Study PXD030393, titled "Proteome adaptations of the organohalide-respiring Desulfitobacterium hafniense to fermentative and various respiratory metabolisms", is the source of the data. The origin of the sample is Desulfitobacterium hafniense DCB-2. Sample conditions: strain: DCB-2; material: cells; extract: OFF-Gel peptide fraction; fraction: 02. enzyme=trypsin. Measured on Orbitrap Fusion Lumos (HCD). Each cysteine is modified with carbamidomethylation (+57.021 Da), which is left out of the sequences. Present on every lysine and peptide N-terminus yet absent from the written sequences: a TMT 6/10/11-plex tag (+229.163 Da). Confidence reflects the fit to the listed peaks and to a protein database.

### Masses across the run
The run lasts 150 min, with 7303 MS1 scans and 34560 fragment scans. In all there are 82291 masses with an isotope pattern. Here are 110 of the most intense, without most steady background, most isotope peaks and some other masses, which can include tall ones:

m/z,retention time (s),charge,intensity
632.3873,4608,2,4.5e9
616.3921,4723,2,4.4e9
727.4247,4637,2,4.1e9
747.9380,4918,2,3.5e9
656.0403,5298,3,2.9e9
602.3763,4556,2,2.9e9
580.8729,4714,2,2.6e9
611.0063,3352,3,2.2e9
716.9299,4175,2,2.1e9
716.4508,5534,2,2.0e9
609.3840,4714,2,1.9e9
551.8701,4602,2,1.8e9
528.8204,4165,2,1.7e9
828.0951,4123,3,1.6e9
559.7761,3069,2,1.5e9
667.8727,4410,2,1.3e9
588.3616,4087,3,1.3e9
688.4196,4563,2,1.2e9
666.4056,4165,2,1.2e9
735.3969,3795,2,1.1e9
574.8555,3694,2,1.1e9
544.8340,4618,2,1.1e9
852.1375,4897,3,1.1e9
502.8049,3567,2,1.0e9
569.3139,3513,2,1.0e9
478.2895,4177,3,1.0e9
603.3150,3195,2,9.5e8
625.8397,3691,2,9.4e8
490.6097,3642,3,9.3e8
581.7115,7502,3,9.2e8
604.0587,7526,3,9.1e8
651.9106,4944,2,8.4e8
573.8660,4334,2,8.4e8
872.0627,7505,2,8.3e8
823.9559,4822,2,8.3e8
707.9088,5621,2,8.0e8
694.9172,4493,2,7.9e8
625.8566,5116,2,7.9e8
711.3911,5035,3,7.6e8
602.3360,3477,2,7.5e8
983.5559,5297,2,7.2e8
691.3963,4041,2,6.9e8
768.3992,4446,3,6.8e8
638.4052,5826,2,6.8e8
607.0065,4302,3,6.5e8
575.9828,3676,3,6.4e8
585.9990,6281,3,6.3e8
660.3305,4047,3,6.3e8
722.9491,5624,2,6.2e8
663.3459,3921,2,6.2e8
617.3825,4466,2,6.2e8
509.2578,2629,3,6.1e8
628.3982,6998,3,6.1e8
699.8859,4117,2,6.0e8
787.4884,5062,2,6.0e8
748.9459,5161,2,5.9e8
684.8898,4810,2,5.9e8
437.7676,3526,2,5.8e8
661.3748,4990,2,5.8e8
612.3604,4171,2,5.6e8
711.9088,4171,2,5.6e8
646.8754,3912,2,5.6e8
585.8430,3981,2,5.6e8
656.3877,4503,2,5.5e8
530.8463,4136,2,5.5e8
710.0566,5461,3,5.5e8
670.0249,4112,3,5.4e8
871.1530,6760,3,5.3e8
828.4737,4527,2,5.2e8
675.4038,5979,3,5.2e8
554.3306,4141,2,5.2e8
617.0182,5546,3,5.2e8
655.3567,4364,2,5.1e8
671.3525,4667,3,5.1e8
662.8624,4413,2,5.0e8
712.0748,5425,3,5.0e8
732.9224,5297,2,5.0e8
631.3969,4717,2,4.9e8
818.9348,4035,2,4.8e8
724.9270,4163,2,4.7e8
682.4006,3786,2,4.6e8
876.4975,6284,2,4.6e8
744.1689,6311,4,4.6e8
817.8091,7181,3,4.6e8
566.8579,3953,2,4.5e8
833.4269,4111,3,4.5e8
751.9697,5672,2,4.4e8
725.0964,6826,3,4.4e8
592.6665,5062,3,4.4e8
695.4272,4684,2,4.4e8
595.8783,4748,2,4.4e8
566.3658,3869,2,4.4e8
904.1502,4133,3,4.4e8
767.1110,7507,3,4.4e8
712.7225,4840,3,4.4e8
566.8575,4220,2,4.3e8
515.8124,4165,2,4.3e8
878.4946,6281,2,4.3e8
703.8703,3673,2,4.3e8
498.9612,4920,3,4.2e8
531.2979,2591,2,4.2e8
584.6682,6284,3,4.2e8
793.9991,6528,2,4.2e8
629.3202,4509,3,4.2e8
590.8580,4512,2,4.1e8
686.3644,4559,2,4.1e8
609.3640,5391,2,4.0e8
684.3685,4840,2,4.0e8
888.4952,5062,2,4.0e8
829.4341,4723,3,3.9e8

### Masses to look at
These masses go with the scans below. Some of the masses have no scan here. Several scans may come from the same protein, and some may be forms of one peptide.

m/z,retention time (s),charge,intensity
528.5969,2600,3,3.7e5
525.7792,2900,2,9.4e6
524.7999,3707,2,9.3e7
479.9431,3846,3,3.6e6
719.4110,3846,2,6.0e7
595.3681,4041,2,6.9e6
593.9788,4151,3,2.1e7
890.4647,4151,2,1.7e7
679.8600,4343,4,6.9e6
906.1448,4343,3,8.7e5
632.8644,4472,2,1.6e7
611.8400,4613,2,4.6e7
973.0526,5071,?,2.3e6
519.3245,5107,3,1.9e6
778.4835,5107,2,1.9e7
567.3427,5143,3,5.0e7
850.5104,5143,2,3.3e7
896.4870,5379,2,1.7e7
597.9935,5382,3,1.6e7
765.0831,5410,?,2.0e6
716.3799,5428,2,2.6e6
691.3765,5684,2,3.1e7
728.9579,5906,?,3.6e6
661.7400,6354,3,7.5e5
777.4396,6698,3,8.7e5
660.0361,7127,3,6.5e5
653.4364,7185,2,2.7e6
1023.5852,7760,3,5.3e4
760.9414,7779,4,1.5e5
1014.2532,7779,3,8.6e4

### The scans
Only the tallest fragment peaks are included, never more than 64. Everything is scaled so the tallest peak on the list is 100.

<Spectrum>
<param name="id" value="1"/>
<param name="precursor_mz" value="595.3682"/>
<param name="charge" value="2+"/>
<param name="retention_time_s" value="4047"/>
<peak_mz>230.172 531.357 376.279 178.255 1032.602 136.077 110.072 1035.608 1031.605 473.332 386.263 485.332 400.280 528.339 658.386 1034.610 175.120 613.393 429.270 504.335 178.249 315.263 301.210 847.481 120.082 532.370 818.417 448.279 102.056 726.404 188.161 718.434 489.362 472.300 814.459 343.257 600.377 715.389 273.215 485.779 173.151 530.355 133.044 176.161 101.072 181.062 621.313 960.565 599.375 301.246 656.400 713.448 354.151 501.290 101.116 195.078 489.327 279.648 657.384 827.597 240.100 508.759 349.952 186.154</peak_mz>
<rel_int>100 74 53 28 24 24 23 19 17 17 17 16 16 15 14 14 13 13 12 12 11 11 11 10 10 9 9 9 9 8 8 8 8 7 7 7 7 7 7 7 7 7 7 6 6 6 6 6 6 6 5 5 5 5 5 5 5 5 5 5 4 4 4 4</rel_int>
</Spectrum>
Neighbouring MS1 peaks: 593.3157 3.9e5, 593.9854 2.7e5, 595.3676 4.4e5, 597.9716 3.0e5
Ion assignments:
y1 +K: 376.279
y3 +GV: 532.370
y5 +GE: 718.434
y6 +E: 847.481
b1 +L: 343.257
b2 +E: 472.300
b5 +GEG: 715.389
b6 +V: 814.459
a1: 315.263
imm E: 102.056
whole tag: 230.172
Likeliest peptide: LEGEGVK
Probability: 50%

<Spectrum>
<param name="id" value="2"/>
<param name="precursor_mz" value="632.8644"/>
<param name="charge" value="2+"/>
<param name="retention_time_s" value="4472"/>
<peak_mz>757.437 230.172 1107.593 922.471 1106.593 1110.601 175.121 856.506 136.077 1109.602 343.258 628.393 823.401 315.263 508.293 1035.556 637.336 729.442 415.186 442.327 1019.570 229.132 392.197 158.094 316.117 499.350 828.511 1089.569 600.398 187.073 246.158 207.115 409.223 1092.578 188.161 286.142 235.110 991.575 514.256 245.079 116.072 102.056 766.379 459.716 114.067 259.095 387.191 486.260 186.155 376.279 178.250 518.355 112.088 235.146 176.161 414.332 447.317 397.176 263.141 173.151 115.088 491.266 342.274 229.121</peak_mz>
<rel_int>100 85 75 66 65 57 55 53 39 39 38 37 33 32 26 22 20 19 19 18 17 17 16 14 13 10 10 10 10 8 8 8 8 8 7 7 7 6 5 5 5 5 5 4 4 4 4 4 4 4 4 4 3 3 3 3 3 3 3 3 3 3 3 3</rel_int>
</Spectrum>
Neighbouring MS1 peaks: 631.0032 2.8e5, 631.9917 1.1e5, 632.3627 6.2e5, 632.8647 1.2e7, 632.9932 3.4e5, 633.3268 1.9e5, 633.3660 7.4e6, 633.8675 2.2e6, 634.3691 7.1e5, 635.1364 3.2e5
Ion assignments:
y1 +R: 175.121
y2 +A: 246.158
y3 +Y: 409.223
y4 +V: 508.293
y5 +E: 637.336
y6 +E: 766.379
y7 +G: 823.401
y8 +V: 922.471
b1 +I: 343.258
b2 +V: 442.327
b3 +G: 499.350
b4 +E: 628.393
b5 +E: 757.437
b6 +V: 856.506
b7 +Y: 1019.570
y1-17: 158.094
y2-17: 229.132
y3-17: 392.197
y4-17: 491.266
a1: 315.263
a2: 414.332
a4: 600.398
a5: 729.442
a6: 828.511
a7: 991.575
int(GE): 187.073
int(YA-28): 207.115
int(EV): 229.121
int(YA): 235.110
int(VY-28): 235.146
int(EE): 259.095
int(VY): 263.141
int(VGE): 286.142
int(GEE): 316.117
int(VGEE): 415.186
imm E: 102.056
imm R-17: 112.088
imm Y: 136.077
whole tag: 230.172
Likeliest peptide: IVGEEVYAR
Probability: 99%

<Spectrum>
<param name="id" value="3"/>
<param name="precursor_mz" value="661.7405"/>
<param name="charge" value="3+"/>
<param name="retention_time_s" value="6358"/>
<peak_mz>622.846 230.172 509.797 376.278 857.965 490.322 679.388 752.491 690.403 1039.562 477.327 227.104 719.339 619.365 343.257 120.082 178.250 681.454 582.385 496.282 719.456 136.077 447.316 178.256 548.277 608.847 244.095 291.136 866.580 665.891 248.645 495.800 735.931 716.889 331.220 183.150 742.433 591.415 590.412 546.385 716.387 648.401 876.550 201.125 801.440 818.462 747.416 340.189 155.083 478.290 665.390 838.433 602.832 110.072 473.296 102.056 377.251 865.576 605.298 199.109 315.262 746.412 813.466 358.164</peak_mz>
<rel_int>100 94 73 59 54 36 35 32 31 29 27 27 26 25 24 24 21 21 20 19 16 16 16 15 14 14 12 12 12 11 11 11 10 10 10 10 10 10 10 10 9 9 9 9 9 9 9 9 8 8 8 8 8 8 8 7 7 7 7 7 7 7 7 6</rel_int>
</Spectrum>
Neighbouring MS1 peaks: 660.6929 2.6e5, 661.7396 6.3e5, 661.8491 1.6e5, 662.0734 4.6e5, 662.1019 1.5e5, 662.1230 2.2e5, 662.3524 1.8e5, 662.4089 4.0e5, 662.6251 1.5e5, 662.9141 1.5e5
Ion assignments:
y1 +K: 376.278
y2 +T: 477.327
y3 +L: 590.412
y4 +E: 719.456
b1 +I: 343.257
b4 +PAA: 582.385
b5 +V: 681.454
b6 +A: 752.491
b7 +I: 865.576
a1: 315.262
imm E: 102.056
whole tag: 230.172
Likeliest peptide: IPAAVAINEGVELTK
Probability: 99%

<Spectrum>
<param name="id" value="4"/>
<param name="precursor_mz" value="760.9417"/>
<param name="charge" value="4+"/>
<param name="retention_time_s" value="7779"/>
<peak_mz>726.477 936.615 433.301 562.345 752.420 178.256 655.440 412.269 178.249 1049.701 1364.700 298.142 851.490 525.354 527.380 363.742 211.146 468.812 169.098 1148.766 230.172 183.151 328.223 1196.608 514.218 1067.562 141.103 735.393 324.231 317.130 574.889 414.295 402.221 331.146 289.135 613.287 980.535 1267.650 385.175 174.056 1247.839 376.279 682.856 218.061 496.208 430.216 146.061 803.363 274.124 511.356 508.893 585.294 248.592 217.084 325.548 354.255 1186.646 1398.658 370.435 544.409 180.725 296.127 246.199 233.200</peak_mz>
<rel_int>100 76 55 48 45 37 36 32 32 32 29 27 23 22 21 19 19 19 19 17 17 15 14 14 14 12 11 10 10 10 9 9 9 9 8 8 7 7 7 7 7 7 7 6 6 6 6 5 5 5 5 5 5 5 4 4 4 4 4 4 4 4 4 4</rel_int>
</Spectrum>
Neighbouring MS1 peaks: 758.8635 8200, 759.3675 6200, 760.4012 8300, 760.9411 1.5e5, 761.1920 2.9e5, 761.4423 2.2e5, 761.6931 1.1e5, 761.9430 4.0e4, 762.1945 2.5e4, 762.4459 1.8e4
Ion assignments:
y1 +K: 376.279
y2 +G: 433.301
y3 +E: 562.345
y4 +W[Trp->Kynurenin]: 752.420
y5 +V: 851.490
y6 +E: 980.535
y7 +S: 1067.562
y8 +E: 1196.608
y9 +A: 1267.650
y10 +P: 1364.700
y10^2: 682.856
b2 +AL: 414.295
b3 +L: 527.380
b4 +Q: 655.440
b5 +A: 726.477
b7 +PL: 936.615
b8 +I: 1049.701
b9 +V: 1148.766
b10 +V: 1247.839
y4-17: 735.393
int(AP-28): 141.103
int(AP): 169.098
int(PL-28): 183.151
int(PL): 211.146
int(ES): 217.084
int(CG): 218.061
int(LC): 274.124
int(PAE): 298.142
int(CGV): 317.130
int(PLI): 324.231
int(LCG): 331.146
int(PAES): 385.175
int(VLCG): 430.216
int(PAESE): 514.218
int(PAESEV): 613.287
whole tag: 230.172
Likeliest peptide: ALLQAPLIVVLCGVPAESEVW[Trp->Kynurenin]EGK
Probability: 90%

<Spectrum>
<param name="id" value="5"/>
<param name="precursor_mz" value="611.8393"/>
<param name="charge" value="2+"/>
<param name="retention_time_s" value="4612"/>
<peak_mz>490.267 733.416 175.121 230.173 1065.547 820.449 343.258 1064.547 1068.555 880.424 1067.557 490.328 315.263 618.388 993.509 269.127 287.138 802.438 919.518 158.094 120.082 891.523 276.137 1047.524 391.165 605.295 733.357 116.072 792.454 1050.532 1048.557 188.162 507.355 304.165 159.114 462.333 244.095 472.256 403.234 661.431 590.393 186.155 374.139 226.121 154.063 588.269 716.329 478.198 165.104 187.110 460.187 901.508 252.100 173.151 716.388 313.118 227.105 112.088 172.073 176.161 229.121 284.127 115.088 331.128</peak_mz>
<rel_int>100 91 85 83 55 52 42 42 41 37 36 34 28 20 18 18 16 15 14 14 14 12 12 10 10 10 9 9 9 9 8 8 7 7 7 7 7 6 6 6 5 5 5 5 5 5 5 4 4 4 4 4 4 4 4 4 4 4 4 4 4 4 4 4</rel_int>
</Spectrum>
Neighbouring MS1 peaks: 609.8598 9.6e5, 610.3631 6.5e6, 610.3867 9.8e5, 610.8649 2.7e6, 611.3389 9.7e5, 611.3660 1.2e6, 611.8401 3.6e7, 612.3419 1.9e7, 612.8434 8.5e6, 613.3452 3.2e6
Ion assignments:
y1 +R: 175.121
y2 +E: 304.165
y3 +V: 403.234
y4 +S: 490.267
y5 +D: 605.295
y6 +Q: 733.357
y7 +F: 880.424
b1 +L: 343.258
b2 +F: 490.328
b3 +Q: 618.388
b4 +D: 733.416
b5 +S: 820.449
b6 +V: 919.518
b7 +E: 1048.557
y1-17: 158.094
y2-17: 287.138
y4-18: 472.256
y5-17: 588.269
y6-17: 716.329
b4-17: 716.388
b5-18: 802.438
b6-18: 901.508
a1: 315.263
a2: 462.333
a3: 590.393
a5: 792.454
a6: 891.523
int(SV-28): 159.114
int(SV): 187.110
int(VE): 229.121
int(QD): 244.095
int(FQ): 276.137
int(QDS-18): 313.118
int(QDS): 331.128
int(FQD): 391.165
int(FQDS): 478.198
imm R-17: 112.088
imm F: 120.082
whole tag: 230.173
Likeliest peptide: LFQDSVER
Probability: 99%

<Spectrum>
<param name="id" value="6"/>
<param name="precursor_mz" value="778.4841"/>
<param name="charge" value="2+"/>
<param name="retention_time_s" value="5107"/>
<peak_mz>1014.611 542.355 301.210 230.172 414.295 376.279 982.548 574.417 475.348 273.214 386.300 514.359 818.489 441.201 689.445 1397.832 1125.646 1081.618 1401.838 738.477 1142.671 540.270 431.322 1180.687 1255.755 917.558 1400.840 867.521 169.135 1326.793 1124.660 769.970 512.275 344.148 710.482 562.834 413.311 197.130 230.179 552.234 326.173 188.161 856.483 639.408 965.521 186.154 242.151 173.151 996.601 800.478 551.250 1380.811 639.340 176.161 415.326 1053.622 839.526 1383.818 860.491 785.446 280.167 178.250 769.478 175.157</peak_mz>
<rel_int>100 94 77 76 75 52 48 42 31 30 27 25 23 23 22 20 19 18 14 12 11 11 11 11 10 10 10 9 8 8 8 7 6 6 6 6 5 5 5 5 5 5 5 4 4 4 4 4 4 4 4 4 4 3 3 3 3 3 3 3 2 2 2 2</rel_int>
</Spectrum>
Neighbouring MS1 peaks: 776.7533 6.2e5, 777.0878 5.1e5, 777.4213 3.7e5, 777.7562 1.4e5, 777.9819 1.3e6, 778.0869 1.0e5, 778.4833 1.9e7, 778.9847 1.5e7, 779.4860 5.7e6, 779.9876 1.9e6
Ion assignments:
y1 +K: 376.279
y2 +V: 475.348
y3 +V: 574.417
y4 +D: 689.445
y5 +E: 818.489
y6 +V: 917.558
y7 +P: 1014.611
y8 +Q: 1142.671
y9 +I: 1255.755
b1 +A: 301.210
b2 +I: 414.295
b3 +Q: 542.355
b4 +P: 639.408
b5 +V: 738.477
b6 +E: 867.521
b7 +D: 982.548
b8 +V: 1081.618
b9 +V: 1180.687
y5-18: 800.478
y7-18: 996.601
y8-18: 1124.660
y8-17: 1125.646
y8-18^2: 562.834
b7-17: 965.521
a1: 273.214
a2: 386.300
a3: 514.359
a5: 710.482
a6: 839.526
a8: 1053.622
parent-18^2: 769.478
parent-17^2: 769.970
int(PV-28): 169.135
int(PV): 197.130
int(IQ): 242.151
int(PVE): 326.173
int(VED): 344.148
int(PVED): 441.201
int(PVEDV): 540.270
int(PVEDVV): 639.340
whole tag: 230.172
Likeliest peptide: AIQPVEDVVK
Probability: 99%

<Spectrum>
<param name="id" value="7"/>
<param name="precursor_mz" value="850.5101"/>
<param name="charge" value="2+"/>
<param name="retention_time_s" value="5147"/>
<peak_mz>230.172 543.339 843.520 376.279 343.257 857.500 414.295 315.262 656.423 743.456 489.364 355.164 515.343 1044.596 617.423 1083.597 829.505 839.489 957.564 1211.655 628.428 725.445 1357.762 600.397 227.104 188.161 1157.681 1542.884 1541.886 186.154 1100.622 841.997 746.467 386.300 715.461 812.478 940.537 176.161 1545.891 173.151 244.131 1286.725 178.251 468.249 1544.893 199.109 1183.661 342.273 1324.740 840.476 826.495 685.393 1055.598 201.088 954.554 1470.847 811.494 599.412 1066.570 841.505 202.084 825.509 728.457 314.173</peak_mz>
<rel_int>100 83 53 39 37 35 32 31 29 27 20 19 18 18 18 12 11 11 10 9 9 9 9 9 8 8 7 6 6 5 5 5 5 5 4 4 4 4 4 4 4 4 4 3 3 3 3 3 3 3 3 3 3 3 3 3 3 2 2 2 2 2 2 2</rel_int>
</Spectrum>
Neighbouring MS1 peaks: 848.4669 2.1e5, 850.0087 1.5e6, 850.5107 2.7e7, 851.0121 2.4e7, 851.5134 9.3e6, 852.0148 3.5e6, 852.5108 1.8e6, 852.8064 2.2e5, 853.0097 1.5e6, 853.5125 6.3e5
Ion assignments:
y1 +K: 376.279
y2 +I: 489.364
y3 +Q: 617.423
y4 +E: 746.467
y5 +P: 843.520
y6 +N: 957.564
y7 +S: 1044.596
y8 +I: 1157.681
y9 +E: 1286.725
y10 +A: 1357.762
b1 +I: 343.257
b2 +A: 414.295
b3 +E: 543.339
b4 +I: 656.423
b5 +S: 743.456
b6 +N: 857.500
b7 +P: 954.554
b8 +E: 1083.597
b9 +Q: 1211.655
b10 +I: 1324.740
y3-18: 599.412
y3-17: 600.397
y4-18: 728.457
y5-18: 825.509
y5-17: 826.495
y6-17: 940.537
b5-18: 725.445
b6-18: 839.489
b6-17: 840.476
b8-17: 1066.570
a1: 315.262
a2: 386.300
a3: 515.343
a4: 628.428
a5: 715.461
a6: 829.505
a8: 1055.598
a9: 1183.661
parent-18^2: 841.505
parent-17^2: 841.997
int(PE-28): 199.109
int(AE): 201.088
int(SN): 202.084
int(PE): 227.104
int(AEI): 314.173
int(PEQ): 355.164
int(PEQI): 468.249
whole tag: 230.172
Likeliest peptide: IAEISNPEQIK
Probability: 99%

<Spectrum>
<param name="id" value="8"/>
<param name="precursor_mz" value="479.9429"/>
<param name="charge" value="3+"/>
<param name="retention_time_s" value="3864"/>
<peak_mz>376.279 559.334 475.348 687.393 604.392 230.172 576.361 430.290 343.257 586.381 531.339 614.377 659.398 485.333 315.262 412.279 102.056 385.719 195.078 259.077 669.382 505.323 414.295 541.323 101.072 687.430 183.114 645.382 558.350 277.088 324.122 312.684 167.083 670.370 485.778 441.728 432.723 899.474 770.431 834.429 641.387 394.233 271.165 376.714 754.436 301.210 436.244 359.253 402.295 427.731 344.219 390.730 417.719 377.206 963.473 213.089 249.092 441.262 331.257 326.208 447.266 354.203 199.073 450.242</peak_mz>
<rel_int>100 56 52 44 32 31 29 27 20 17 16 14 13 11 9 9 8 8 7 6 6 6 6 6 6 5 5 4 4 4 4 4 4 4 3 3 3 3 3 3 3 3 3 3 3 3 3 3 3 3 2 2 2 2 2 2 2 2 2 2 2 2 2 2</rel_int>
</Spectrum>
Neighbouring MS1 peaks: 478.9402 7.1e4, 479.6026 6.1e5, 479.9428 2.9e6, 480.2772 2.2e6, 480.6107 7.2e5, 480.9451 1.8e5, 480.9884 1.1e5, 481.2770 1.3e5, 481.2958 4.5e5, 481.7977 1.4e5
Ion assignments:
y1 +K: 376.279
y2 +V: 475.348
y3 +E: 604.392
b1 +I: 343.257
b2 +S: 430.290
b3 +E: 559.334
b4 +Q: 687.393
b5 +M[Oxidation]: 834.429
b6 +E: 963.473
y1-17: 359.253
y3-18: 586.381
y4-64: 687.430
b2-18: 412.279
b3-18: 541.323
b4-18: 669.382
b4-17: 670.370
b5-64: 770.431
b6-64: 899.474
a1: 315.262
a2: 402.295
a3: 531.339
a4: 659.398
int(M[Oxidation]E-28): 249.092
int(M[Oxidation]E-18): 259.077
int(M[Oxidation]E): 277.088
imm Q: 101.072
imm E: 102.056
whole tag: 230.172
Likeliest peptide: ISEQM[Oxidation]EVK
Probability: 99%

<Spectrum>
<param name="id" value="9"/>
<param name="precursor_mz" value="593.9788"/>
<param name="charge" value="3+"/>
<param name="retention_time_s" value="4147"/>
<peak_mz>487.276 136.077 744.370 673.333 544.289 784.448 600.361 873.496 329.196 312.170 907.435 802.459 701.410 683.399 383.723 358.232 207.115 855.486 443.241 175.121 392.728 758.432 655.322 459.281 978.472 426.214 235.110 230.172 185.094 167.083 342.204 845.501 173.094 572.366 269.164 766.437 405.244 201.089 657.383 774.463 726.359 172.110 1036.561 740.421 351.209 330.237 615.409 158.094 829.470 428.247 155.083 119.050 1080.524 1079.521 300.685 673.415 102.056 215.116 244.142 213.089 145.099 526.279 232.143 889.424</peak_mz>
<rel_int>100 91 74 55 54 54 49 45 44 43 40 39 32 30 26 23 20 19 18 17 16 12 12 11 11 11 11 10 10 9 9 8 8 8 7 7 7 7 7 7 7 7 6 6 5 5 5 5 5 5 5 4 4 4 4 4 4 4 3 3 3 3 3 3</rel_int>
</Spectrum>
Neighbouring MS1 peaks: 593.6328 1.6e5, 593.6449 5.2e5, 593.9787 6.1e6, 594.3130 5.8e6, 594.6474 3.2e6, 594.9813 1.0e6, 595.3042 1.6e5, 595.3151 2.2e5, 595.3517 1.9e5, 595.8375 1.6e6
Ion assignments:
y1 +R: 175.121
y2 +G: 232.143
y3 +P: 329.196
y4 +N: 443.241
y5 +T: 544.289
y6 +E: 673.333
y7 +A: 744.370
y8 +Y: 907.435
y9 +A: 978.472
y10 +T: 1079.521
b1 +Q: 358.232
b2 +E: 487.276
b3 +L: 600.361
b4 +T: 701.410
b5 +T: 802.459
b6 +A: 873.496
b7 +Y: 1036.561
y1-17: 158.094
y2-17: 215.116
y3-17: 312.170
y4-17: 426.214
y5-18: 526.279
y6-18: 655.322
y7-18: 726.359
y8-18: 889.424
b4-18: 683.399
b5-18: 784.448
b6-18: 855.486
a1: 330.237
a2: 459.281
a3: 572.366
a4: 673.415
a5: 774.463
a6: 845.501
int(TA-28): 145.099
int(PG): 155.083
int(TA): 173.094
int(AE): 201.089
int(AY-28): 207.115
int(AY): 235.110
imm E: 102.056
imm Y: 136.077
whole tag: 230.172
y10 isotope: 1080.524
Likeliest peptide: QELTTAYAETNPGR
Probability: 99%

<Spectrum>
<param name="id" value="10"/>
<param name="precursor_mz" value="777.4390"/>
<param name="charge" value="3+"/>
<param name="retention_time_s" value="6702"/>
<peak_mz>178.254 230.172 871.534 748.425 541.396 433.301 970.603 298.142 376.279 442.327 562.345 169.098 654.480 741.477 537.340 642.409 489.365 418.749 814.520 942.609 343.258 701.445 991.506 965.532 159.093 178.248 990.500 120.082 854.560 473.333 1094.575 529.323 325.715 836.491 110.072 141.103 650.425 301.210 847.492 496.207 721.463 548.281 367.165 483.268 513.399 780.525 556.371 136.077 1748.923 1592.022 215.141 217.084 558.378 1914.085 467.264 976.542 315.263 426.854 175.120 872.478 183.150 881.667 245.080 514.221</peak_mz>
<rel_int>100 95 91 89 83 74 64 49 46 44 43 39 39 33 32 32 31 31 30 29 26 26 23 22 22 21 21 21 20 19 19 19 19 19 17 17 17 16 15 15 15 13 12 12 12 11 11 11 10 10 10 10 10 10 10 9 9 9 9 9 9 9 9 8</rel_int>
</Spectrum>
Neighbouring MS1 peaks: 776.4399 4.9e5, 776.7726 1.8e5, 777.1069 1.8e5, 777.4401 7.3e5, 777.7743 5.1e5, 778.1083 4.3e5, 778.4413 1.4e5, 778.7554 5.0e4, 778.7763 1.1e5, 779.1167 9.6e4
Relative to scan 4, the neutral mass is about 710.44 Da lighter. Shared peaks include scan 4's y1, y2 and y3.
Ion assignments:
y1 +K: 376.279
y2 +G: 433.301
y3 +E: 562.345
y4 +W: 748.425
y5 +V: 847.492
y6 +E: 976.542
b1 +I: 343.258
b2 +V: 442.327
b3 +V: 541.396
b4 +L: 654.480
b5 +C: 814.520
b6 +G: 871.534
b7 +V: 970.603
a1: 315.263
a3: 513.399
a7: 942.609
int(PA-28): 141.103
int(PA): 169.098
int(ES): 217.084
int(PAE): 298.142
int(PAESE): 514.221
imm W: 159.093
whole tag: 230.172
Likeliest peptide: IVVLCGVPAESEVWEGK
Probability: 99%

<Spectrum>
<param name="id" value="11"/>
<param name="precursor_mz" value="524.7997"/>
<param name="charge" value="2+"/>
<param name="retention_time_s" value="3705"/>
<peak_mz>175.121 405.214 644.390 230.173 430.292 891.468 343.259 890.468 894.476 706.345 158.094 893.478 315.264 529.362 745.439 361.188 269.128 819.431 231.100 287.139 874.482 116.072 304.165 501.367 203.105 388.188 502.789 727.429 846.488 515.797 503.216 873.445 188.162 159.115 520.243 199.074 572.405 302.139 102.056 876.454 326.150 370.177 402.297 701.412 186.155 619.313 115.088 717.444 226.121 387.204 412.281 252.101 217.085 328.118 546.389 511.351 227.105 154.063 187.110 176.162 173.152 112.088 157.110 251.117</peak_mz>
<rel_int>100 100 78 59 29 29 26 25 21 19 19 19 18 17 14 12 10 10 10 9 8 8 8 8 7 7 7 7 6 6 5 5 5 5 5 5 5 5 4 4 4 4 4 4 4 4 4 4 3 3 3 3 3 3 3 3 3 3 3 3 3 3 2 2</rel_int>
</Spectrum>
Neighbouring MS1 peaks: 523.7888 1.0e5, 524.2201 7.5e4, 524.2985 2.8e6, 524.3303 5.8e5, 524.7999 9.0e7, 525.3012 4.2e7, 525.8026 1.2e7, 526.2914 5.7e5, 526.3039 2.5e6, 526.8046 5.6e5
Ion assignments:
y1 +R: 175.121
y2 +E: 304.165
y3 +T: 405.214
y4 +D: 520.243
y5 +V: 619.313
y6 +S: 706.345
b1 +L: 343.259
b2 +S: 430.292
b3 +V: 529.362
b4 +D: 644.390
b5 +T: 745.439
b6 +E: 874.482
y1-18: 157.110
y1-17: 158.094
y2-17: 287.139
y3-18: 387.204
y3-17: 388.188
y4-17: 503.216
b2-18: 412.281
b3-18: 511.351
b5-18: 727.429
a1: 315.264
a2: 402.297
a3: 501.367
a5: 717.444
a6: 846.488
parent-18^2: 515.797
int(SV-28): 159.115
int(SV): 187.110
int(DT-18): 199.074
int(TE-28): 203.105
int(DT): 217.085
int(TE): 231.100
int(SVD): 302.139
imm E: 102.056
imm R-17: 112.088
whole tag: 230.173
Likeliest peptide: LSVDTER
Probability: 99%

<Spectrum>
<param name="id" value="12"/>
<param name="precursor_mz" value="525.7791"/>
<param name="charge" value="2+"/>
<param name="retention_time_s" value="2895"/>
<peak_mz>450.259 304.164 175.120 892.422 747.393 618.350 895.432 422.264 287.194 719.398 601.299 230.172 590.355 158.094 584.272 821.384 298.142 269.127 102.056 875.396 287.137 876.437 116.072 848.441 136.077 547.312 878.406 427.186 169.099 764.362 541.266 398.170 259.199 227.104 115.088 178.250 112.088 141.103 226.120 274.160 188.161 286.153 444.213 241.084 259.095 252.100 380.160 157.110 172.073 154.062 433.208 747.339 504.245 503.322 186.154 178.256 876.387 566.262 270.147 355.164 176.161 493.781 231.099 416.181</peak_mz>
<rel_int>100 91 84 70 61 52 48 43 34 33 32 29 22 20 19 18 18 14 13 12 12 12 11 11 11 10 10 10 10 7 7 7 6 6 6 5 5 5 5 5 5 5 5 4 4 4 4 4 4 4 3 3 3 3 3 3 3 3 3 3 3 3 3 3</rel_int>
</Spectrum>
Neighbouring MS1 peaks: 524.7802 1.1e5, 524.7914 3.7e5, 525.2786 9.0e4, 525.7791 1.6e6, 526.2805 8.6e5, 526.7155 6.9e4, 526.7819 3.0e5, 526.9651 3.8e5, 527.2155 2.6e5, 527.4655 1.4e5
Ion assignments:
y1 +R: 175.120
y2 +E: 304.164
y3 +E: 433.208
y4 +A: 504.245
y5 +P: 601.299
y6 +Y: 764.362
b1 +G: 287.194
b2 +Y: 450.259
b3 +P: 547.312
b4 +A: 618.350
b5 +E: 747.393
b6 +E: 876.437
y1-18: 157.110
y1-17: 158.094
y2-18: 286.153
y2-17: 287.137
y3-17: 416.181
y5-17: 584.272
y6-17: 747.339
a1: 259.199
a2: 422.264
a4: 590.355
a5: 719.398
a6: 848.441
int(PA-28): 141.103
int(PA): 169.099
int(EE-28): 231.099
int(EE-18): 241.084
int(EE): 259.095
int(PAE): 298.142
int(PAEE): 427.186
imm E: 102.056
imm R-17: 112.088
imm Y: 136.077
whole tag: 230.172
Likeliest peptide: GYPAEER
Probability: 99%

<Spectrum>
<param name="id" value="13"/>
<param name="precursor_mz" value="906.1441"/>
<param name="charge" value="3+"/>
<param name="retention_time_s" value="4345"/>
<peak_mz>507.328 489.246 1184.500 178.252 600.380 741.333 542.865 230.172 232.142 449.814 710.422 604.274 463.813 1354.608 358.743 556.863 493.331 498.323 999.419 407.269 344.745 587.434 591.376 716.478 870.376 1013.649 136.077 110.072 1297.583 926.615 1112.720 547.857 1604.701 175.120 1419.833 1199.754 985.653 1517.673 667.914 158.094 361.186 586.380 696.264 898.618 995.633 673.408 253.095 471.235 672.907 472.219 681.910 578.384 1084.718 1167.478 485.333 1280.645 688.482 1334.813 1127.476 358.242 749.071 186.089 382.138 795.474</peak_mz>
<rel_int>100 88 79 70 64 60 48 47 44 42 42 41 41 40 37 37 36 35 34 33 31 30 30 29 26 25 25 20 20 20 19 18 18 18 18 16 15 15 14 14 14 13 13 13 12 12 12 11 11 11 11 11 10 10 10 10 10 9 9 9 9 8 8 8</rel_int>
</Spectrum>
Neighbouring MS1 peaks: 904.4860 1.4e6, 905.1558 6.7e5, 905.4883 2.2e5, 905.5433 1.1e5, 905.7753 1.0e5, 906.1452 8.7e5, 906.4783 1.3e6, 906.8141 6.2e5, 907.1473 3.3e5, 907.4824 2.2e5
Ion assignments:
y1 +R: 175.120
y2 +G: 232.142
y3 +E: 361.186
y4 +Q: 489.246
y5 +D: 604.274
y6 +H: 741.333
y7 +E: 870.376
y8 +E: 999.419
y9 +Q: 1127.476
y10 +G: 1184.500
y11 +I: 1297.583
y12 +G: 1354.608
y13 +Y: 1517.673
y14 +S: 1604.701
b1 +K: 587.434
b2 +E: 716.478
b2^2: 358.743
b3^2 +P: 407.269
b4 +L: 926.615
b4^2: 463.813
b5 +S: 1013.649
b5^2: 507.328
b6 +V: 1112.720
b6^2: 556.863
b7 +S: 1199.754
b7^2: 600.380
b8^2 +Y: 681.910
b9 +G: 1419.833
b9^2: 710.422
b11^2 +IG: 795.474
y1-17: 158.094
y4-18: 471.235
y4-17: 472.219
y10-17: 1167.478
b5-18: 995.633
b5-18^2: 498.323
b6-18^2: 547.857
b7-18^2: 591.376
b8-18^2: 672.907
a2: 688.482
a4: 898.618
a5: 985.653
a6: 1084.718
int(GQ): 186.089
int(HD): 253.095
int(EHD): 382.138
imm H: 110.072
imm Y: 136.077
whole tag: 230.172
b8-18^2 isotope: 673.408
Likeliest peptide: KEPLSVSYGIGQEEHDQEGR
Probability: 99%

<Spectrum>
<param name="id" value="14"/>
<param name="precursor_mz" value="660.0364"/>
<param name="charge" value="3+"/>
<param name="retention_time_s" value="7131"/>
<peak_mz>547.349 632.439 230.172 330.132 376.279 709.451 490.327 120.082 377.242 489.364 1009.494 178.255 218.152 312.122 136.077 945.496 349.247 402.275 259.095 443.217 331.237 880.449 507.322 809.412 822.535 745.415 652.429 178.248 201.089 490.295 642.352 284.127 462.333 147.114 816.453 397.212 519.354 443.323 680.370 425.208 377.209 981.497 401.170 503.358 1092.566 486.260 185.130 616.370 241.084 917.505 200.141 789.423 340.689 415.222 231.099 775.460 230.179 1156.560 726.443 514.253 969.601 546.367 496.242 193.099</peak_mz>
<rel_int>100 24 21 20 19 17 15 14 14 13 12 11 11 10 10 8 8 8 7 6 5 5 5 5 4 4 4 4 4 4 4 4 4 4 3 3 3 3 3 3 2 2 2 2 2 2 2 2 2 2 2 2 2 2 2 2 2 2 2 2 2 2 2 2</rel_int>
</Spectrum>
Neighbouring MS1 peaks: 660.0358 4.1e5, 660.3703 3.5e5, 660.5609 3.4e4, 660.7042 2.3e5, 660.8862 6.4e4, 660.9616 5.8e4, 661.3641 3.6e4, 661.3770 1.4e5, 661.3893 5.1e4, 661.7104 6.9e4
Ion assignments:
y1 +K: 376.279
y2 +L: 489.364
y3 +Y: 652.429
y4 +G: 709.451
y5 +L: 822.535
y6 +F: 969.601
b1 +M[Oxidation]: 377.209
b2 +I: 490.295
b3 +W[Trp->Kynurenin]: 680.370
b4 +E: 809.412
b5 +A: 880.449
b6 +E: 1009.494
b7 +F: 1156.560
b3-64: 616.370
b4-64: 745.415
b5-64: 816.453
b6-64: 945.496
b7-64: 1092.566
a6: 981.497
int(EAE-18): 312.122
int(EAE): 330.132
imm F: 120.082
imm Y: 136.077
whole tag: 230.172
Likeliest peptide: M[Oxidation]IW[Trp->Kynurenin]EAEFLGYLK
Probability: 90%

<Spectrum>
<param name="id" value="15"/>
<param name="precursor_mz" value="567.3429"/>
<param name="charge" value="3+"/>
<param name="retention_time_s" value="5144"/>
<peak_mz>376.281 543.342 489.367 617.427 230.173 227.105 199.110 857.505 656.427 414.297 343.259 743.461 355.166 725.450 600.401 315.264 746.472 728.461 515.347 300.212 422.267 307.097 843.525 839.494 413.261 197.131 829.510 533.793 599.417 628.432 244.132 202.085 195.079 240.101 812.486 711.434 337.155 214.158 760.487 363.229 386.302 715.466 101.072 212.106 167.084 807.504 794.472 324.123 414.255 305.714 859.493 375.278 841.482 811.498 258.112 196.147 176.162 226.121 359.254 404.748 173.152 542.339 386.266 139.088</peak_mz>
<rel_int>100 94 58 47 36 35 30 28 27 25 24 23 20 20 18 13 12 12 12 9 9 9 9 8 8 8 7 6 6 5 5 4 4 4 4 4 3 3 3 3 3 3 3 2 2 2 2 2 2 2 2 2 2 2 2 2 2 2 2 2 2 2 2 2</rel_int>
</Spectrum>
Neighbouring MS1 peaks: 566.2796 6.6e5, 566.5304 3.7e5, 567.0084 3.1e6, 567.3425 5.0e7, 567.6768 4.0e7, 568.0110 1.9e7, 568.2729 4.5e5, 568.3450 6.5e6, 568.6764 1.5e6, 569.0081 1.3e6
The same neutral mass as scan 7, at another charge and at about the same time. Shared peaks include scan 7's b4, b5, b6, y1, y2, y3, y4 and y5.
Ion assignments:
y1 +K: 376.281
y2 +I: 489.367
y3 +Q: 617.427
y4 +E: 746.472
y5 +P: 843.525
y5^2: 422.267
b1 +I: 343.259
b2 +A: 414.297
b3 +E: 543.342
b4 +I: 656.427
b5 +S: 743.461
b6 +N: 857.505
y1-17: 359.254
y3-18: 599.417
y3-17: 600.401
y4-18: 728.461
y5-18^2: 413.261
b5-18: 725.450
b6-18: 839.494
a1: 315.264
a2: 386.302
a3: 515.347
a4: 628.432
a5: 715.466
a6: 829.510
int(PE-28): 199.110
int(SN): 202.085
int(NP): 212.106
int(PE): 227.105
int(EQ-18): 240.101
int(EQ): 258.112
int(PEQ-18): 337.155
int(PEQ): 355.166
imm Q: 101.072
whole tag: 230.173
Likeliest peptide: IAEISNPEQIK
Probability: 99%

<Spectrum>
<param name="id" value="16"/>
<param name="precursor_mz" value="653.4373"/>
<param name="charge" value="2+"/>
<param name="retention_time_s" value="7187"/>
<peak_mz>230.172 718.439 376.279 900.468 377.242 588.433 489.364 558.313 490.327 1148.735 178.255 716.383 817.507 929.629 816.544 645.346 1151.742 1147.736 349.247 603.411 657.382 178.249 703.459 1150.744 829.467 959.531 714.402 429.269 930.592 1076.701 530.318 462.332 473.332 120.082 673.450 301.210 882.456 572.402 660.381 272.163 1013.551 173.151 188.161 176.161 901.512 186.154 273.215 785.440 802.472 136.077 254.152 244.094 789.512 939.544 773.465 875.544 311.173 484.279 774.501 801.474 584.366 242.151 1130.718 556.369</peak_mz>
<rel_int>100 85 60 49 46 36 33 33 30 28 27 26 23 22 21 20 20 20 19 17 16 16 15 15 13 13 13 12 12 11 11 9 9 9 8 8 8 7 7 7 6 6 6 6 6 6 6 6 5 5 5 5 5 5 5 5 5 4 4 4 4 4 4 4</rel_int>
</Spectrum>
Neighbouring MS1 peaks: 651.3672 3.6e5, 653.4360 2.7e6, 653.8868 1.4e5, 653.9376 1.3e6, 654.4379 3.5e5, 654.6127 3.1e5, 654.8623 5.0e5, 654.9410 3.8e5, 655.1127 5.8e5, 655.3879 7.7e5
Ion assignments:
y1 +K: 376.279
y2 +L: 489.364
y3 +V: 588.433
y4 +D: 703.459
y5 +L: 816.544
y6 +L: 929.629
b1 +F: 377.242
b2 +L: 490.327
b3 +L: 603.411
b4 +D: 718.439
b5 +V: 817.507
b6 +L: 930.592
a1: 349.247
a2: 462.332
a5: 789.512
imm F: 120.082
whole tag: 230.172
Likeliest peptide: FLLDVLK
Probability: 99%

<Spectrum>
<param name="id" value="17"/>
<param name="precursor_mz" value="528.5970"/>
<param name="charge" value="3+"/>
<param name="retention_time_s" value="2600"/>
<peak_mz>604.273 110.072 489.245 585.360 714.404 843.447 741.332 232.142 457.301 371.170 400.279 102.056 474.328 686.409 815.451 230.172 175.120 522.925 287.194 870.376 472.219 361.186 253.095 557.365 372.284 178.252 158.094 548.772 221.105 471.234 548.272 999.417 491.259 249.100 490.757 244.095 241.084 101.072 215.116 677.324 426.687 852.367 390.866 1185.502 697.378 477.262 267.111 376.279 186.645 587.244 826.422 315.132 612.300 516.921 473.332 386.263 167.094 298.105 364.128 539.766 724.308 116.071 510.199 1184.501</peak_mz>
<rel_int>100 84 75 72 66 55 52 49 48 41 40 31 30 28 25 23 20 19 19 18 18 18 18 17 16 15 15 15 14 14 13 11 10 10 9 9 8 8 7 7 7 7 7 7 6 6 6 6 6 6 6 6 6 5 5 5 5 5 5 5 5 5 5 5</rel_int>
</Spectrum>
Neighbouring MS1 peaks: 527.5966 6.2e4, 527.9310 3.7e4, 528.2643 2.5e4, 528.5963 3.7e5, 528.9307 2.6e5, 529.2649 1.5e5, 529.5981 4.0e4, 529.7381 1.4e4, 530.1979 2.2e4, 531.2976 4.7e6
Relative to scan 13, the neutral mass is about 1132.64 Da lighter. The peaks in common include scan 13's y2, y3, y4, y5, y6, y7, y8 and y10. Shifted by that mass: that scan's b9 to 287.194 (b1 here).
Ion assignments:
y1 +R: 175.120
y2 +G: 232.142
y3 +E: 361.186
y4 +Q: 489.245
y5 +D: 604.273
y6 +H: 741.332
y6^2: 371.170
y7 +E: 870.376
y8 +E: 999.417
y10 +GQ: 1184.501
b1 +G: 287.194
b2 +I: 400.279
b3 +G: 457.301
b4 +Q: 585.360
b5 +E: 714.404
b6 +E: 843.447
b7^2 +H: 490.757
b8^2 +D: 548.272
b9^2 +Q: 612.300
y1-17: 158.094
y2-17: 215.116
y4-18: 471.234
y4-17: 472.219
y5-17: 587.244
y6-17: 724.308
y7-18: 852.367
y7-18^2: 426.687
b5-17: 697.378
b6-17: 826.422
a2: 372.284
a4: 557.365
a5: 686.409
a6: 815.451
parent-17^3: 522.925
int(DQ): 244.095
int(EH-18): 249.100
int(HD): 253.095
int(EH): 267.111
int(GQE): 315.132
int(EHDQ): 510.199
imm Q: 101.072
imm E: 102.056
imm H: 110.072
whole tag: 230.172
b7^2 isotope: 491.259
b8^2 isotope: 548.772
y10 isotope: 1185.502
Likeliest peptide: GIGQEEHDQEGR
Probability: 99%

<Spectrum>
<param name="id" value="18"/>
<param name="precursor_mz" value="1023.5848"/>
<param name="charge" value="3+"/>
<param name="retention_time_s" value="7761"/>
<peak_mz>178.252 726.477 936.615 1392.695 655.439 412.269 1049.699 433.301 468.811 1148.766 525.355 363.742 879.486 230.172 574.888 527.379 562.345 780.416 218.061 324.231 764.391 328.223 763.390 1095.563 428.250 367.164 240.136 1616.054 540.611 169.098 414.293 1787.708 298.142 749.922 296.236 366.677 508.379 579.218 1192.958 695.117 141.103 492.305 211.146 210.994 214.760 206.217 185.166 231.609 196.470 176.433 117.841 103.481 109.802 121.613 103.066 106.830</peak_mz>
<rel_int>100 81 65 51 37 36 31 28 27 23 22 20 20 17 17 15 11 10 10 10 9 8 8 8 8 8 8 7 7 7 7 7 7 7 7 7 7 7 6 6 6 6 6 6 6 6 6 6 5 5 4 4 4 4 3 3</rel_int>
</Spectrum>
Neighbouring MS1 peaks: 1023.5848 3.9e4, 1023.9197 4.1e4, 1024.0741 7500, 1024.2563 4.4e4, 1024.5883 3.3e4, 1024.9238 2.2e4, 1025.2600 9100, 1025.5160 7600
Compared with scan 4, the neutral mass is about 27.99 Da heavier. Recurring here: scan 4's b3, b4, b5, b7, b8, b9, y2 and y3. Moved by the same mass: that scan's y4 to 780.416, y5 to 879.486, y7 to 1095.563, y10 to 1392.695.
Ion assignments:
y2 +GK: 433.301
y3 +E: 562.345
y4 +W[Dioxidation]: 780.416
y5 +V: 879.486
y7 +SE: 1095.563
y10 +PAE: 1392.695
b2 +AL: 414.293
b3 +L: 527.379
b4 +Q: 655.439
b5 +A: 726.477
b7 +PL: 936.615
b8 +I: 1049.699
b9 +V: 1148.766
y4-17: 763.390
int(AP-28): 141.103
int(AP): 169.098
int(PL): 211.146
int(CG): 218.061
int(PAE): 298.142
int(PLI): 324.231
whole tag: 230.172
Likeliest peptide: ALLQAPLIVVLCGVPAESEVW[Dioxidation]EGK
Probability: 90%

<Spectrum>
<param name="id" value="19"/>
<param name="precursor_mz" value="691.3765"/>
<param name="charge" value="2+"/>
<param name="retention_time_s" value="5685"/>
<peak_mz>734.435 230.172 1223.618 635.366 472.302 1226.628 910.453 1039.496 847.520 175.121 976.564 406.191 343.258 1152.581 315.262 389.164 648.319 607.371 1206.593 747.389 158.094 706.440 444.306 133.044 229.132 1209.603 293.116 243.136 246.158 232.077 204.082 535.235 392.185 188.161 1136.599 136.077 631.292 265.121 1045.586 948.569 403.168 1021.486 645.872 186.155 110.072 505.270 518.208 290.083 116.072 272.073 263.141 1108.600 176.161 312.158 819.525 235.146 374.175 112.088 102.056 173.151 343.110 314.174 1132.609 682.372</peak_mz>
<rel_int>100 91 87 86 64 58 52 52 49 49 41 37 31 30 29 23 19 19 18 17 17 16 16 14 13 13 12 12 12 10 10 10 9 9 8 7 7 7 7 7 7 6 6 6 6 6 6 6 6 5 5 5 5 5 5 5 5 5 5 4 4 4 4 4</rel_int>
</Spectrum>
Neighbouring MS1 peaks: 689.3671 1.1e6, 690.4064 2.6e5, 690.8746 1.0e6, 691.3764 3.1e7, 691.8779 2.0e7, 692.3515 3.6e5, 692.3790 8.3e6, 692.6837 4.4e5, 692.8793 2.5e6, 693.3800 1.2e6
Ion assignments:
y1 +R: 175.121
y2 +A: 246.158
y3 +C: 406.191
y4 +E: 535.235
y5 +L: 648.319
y6 +V: 747.389
y7 +Y: 910.453
y8 +E: 1039.496
b1 +L: 343.258
b2 +E: 472.302
b3 +Y: 635.366
b4 +V: 734.435
b5 +L: 847.520
b6 +E: 976.564
b7 +C: 1136.599
y1-17: 158.094
y2-17: 229.132
y3-17: 389.164
y4-17: 518.208
y5-17: 631.292
y8-18: 1021.486
a1: 315.262
a2: 444.306
a3: 607.371
a4: 706.440
a5: 819.525
a6: 948.569
a7: 1108.600
parent-18^2: 682.372
int(CA-28): 204.082
int(CA): 232.077
int(YV-28): 235.146
int(LE): 243.136
int(YV): 263.141
int(EY-28): 265.121
int(EC-18): 272.073
int(EC): 290.083
int(EY): 293.116
int(EYV-18): 374.175
int(EYV): 392.185
int(LEC): 403.168
int(EYVL): 505.270
imm E: 102.056
imm R-17: 112.088
imm C(cam): 133.044
imm Y: 136.077
whole tag: 230.172
Likeliest peptide: LEYVLECAR
Probability: 99%

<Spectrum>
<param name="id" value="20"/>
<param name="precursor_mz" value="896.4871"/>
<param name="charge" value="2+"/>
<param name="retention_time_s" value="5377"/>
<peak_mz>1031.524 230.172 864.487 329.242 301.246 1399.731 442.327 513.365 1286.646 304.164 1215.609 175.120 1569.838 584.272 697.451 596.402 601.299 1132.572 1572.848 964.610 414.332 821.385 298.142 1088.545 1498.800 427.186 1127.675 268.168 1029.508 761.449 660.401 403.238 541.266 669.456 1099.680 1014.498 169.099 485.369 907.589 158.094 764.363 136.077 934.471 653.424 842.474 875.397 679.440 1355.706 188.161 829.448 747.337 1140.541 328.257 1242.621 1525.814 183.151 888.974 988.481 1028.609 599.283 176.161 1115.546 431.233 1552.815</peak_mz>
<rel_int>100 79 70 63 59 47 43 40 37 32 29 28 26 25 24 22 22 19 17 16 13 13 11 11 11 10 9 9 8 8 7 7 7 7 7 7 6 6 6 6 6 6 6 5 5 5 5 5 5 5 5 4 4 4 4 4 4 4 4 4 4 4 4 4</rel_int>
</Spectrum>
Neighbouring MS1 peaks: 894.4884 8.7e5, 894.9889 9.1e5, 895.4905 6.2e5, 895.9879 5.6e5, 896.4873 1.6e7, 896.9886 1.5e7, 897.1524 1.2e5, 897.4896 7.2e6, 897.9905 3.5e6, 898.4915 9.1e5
Against scan 12, the neutral mass is about 741.42 Da heavier. Shared peaks include that scan's y1, y2, y5 and y6. Moved by the same mass: scan 12's b1 to 1028.609 (b8 here).
Ion assignments:
y1 +R: 175.120
y2 +E: 304.164
y5 +PAE: 601.299
y6 +Y: 764.363
y7 +G: 821.385
y8 +L: 934.471
y9 +P: 1031.524
y10 +T: 1132.572
b1 +V: 329.242
b2 +L: 442.327
b3 +A: 513.365
b4 +M[Oxidation]: 660.401
b5 +T: 761.449
b8 +PLG: 1028.609
y1-17: 158.094
y5-17: 584.272
y6-17: 747.337
y9-17: 1014.498
y10-17: 1115.546
y11-64: 1215.609
y12-64: 1286.646
y13-64: 1399.731
b4-64: 596.402
b5-64: 697.451
b7-64: 907.589
b8-64: 964.610
b9-64: 1127.675
a1: 301.246
a2: 414.332
a3: 485.369
parent-64^2: 864.487
int(PA): 169.099
int(PLG): 268.168
int(PAE): 298.142
int(PAEE): 427.186
int(PLGY): 431.233
imm Y: 136.077
whole tag: 230.172
Likeliest peptide: VLAM[Oxidation]TPLGYPAEER
Probability: 99%

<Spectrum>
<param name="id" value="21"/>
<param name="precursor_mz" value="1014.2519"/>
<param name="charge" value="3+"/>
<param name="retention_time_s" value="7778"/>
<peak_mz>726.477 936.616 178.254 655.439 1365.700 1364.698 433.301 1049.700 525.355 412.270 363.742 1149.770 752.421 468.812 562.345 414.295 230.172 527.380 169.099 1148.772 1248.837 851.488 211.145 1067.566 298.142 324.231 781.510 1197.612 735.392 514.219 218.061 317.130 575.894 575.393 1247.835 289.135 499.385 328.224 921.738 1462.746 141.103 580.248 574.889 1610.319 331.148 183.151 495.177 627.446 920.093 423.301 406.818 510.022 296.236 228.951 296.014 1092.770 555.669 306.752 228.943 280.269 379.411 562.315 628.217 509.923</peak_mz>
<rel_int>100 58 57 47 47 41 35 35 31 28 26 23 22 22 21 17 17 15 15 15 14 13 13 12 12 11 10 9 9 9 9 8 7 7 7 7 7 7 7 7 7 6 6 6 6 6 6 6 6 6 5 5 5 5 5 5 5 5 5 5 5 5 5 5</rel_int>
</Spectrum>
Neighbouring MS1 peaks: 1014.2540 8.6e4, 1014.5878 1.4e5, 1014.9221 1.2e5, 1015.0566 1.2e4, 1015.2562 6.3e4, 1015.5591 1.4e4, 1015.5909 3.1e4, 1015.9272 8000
Same neutral mass as scan 4, at another charge and at about the same time. The peaks in common include that scan's b9, b10, y2, y3, y4, y5, y7 and y10.
Ion assignments:
y2 +GK: 433.301
y3 +E: 562.345
y4 +W[Trp->Kynurenin]: 752.421
y5 +V: 851.488
y7 +SE: 1067.566
y10 +PAE: 1364.698
b2 +AL: 414.295
b3 +L: 527.380
b4 +Q: 655.439
b5 +A: 726.477
b7 +PL: 936.616
b8 +I: 1049.700
b9 +V: 1148.772
b10 +V: 1247.835
y4-17: 735.392
a3: 499.385
a4: 627.446
int(AP-28): 141.103
int(AP): 169.099
int(PL-28): 183.151
int(PL): 211.145
int(CG): 218.061
int(PAE): 298.142
int(CGV): 317.130
int(PLI): 324.231
int(LCG): 331.148
int(PLIV): 423.301
int(PAESE): 514.219
whole tag: 230.172
y10 isotope: 1365.700
Likeliest peptide: ALLQAPLIVVLCGVPAESEVW[Trp->Kynurenin]EGK
Probability: 90%

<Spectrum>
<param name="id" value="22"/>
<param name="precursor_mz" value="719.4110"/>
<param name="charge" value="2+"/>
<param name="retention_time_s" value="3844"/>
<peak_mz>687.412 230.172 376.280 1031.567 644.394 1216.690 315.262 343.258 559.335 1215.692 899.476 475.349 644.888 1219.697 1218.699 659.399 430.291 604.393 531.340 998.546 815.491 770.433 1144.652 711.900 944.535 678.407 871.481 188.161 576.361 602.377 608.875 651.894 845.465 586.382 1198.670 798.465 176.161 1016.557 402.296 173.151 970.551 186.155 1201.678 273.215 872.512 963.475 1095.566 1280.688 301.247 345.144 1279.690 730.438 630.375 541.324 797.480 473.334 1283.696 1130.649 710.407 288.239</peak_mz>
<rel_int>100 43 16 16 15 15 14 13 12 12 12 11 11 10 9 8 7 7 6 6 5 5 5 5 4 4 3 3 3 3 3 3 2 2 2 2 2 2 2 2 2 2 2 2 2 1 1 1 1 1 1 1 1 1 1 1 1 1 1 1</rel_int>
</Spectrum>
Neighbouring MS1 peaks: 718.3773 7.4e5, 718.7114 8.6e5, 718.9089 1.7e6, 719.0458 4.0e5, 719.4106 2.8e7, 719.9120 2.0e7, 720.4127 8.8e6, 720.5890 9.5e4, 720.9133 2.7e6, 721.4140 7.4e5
Same neutral mass as scan 8, at another charge and at about the same time. Recurring here: that scan's b1, b2, b3, b6, y1, y2 and y3.
Ion assignments:
y1 +K: 376.280
y2 +V: 475.349
y3 +E: 604.393
y7: 1095.566
b1 +I: 343.258
b2 +S: 430.291
b3 +E: 559.335
b6 +QM[Oxidation]E: 963.475
y3-18: 586.382
y5-64: 815.491
y6-64: 944.535
y7-64: 1031.567
b3-18: 541.324
b5-64: 770.433
b6-64: 899.476
b7-64: 998.546
a1: 315.262
a2: 402.296
a3: 531.340
parent-64^2: 687.412
parent-18^2: 710.407
int(SEQ): 345.144
whole tag: 230.172
Likeliest peptide: ISEQM[Oxidation]EVK
Probability: 99%

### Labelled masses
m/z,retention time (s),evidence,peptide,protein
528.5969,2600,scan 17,GIGQEEHDQEGR,Exodeoxyribonuclease III Xth (B8FWT9)
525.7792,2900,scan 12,GYPAEER,Nitroreductase (B8G1R6)
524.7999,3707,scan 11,LSVDTER,Beta sliding clamp (B8FXW7)
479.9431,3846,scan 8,ISEQM[Oxidation]EVK,Beta sliding clamp (B8FXW7)
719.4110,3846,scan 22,ISEQM[Oxidation]EVK,Beta sliding clamp (B8FXW7)
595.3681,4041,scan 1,LEGEGVK (only a guess),"16S rRNA (cytosine(967)-C(5))-methyltransferase (B8FS79), if the peptide is right"
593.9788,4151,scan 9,QELTTAYAETNPGR,Nitroreductase (B8G1R6)
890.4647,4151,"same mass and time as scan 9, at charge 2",QELTTAYAETNPGR,Nitroreductase (B8G1R6)
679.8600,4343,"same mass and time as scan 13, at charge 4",KEPLSVSYGIGQEEHDQEGR,Exodeoxyribonuclease III Xth (B8FWT9)
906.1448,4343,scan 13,KEPLSVSYGIGQEEHDQEGR,Exodeoxyribonuclease III Xth (B8FWT9)
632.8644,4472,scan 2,IVGEEVYAR,Uncharacterized protein (B8FP51)
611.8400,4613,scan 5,LFQDSVER,Beta sliding clamp (B8FXW7)
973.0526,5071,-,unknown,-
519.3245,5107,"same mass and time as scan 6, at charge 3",AIQPVEDVVK,Uncharacterized protein (B8FP51)
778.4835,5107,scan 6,AIQPVEDVVK,Uncharacterized protein (B8FP51)
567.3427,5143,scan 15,IAEISNPEQIK,Beta sliding clamp (B8FXW7)
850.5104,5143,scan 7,IAEISNPEQIK,Beta sliding clamp (B8FXW7)
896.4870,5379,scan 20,VLAM[Oxidation]TPLGYPAEER,Nitroreductase (B8G1R6)
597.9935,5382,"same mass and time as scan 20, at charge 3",VLAM[Oxidation]TPLGYPAEER,Nitroreductase (B8G1R6)
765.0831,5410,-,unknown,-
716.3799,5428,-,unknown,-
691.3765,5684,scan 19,LEYVLECAR,Nitroreductase (B8G1R6)
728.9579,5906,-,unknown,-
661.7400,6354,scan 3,IPAAVAINEGVELTK,16S rRNA (cytosine(967)-C(5))-methyltransferase (B8FS79)
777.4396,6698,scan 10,IVVLCGVPAESEVWEGK,Nitroreductase (B8G1R6)
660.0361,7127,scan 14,M[Oxidation]IW[Trp->Kynurenin]EAEFLGYLK,Exodeoxyribonuclease III Xth (B8FWT9)
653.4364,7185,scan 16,FLLDVLK,Beta sliding clamp (B8FXW7)
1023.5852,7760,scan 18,ALLQAPLIVVLCGVPAESEVW[Dioxidation]EGK,Nitroreductase (B8G1R6)
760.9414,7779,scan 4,ALLQAPLIVVLCGVPAESEVW[Trp->Kynurenin]EGK,Nitroreductase (B8G1R6)
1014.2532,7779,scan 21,ALLQAPLIVVLCGVPAESEVW[Trp->Kynurenin]EGK,Nitroreductase (B8G1R6)

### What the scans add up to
- Scans 2 and 6: 2 peptides of Uncharacterized protein (Dhaf_1524, B8FP51). These scans cover residues 31-40 and 119-127 of its 425 residues.
- Scans 4, 9, 10, 12, 18, 19, 20 and 21: 6 peptides of Nitroreductase (Dhaf_0372, B8G1R6). These scans cover residues 26-34, 57-70, 72-95 and 143-156 of its 178 residues.
- Scans 5, 7, 8, 11, 15, 16 and 22: 5 peptides of Beta sliding clamp (Dhaf_0002, B8FXW7). These scans cover residues 179-189, 261-268, 284-290, 302-309 and 323-329 of its 367 residues.
- Scans 13, 14 and 17: 3 peptides of Exodeoxyribonuclease III Xth (Dhaf_4586, B8FWT9). These scans cover residues 71-90 and 120-131 of its 250 residues.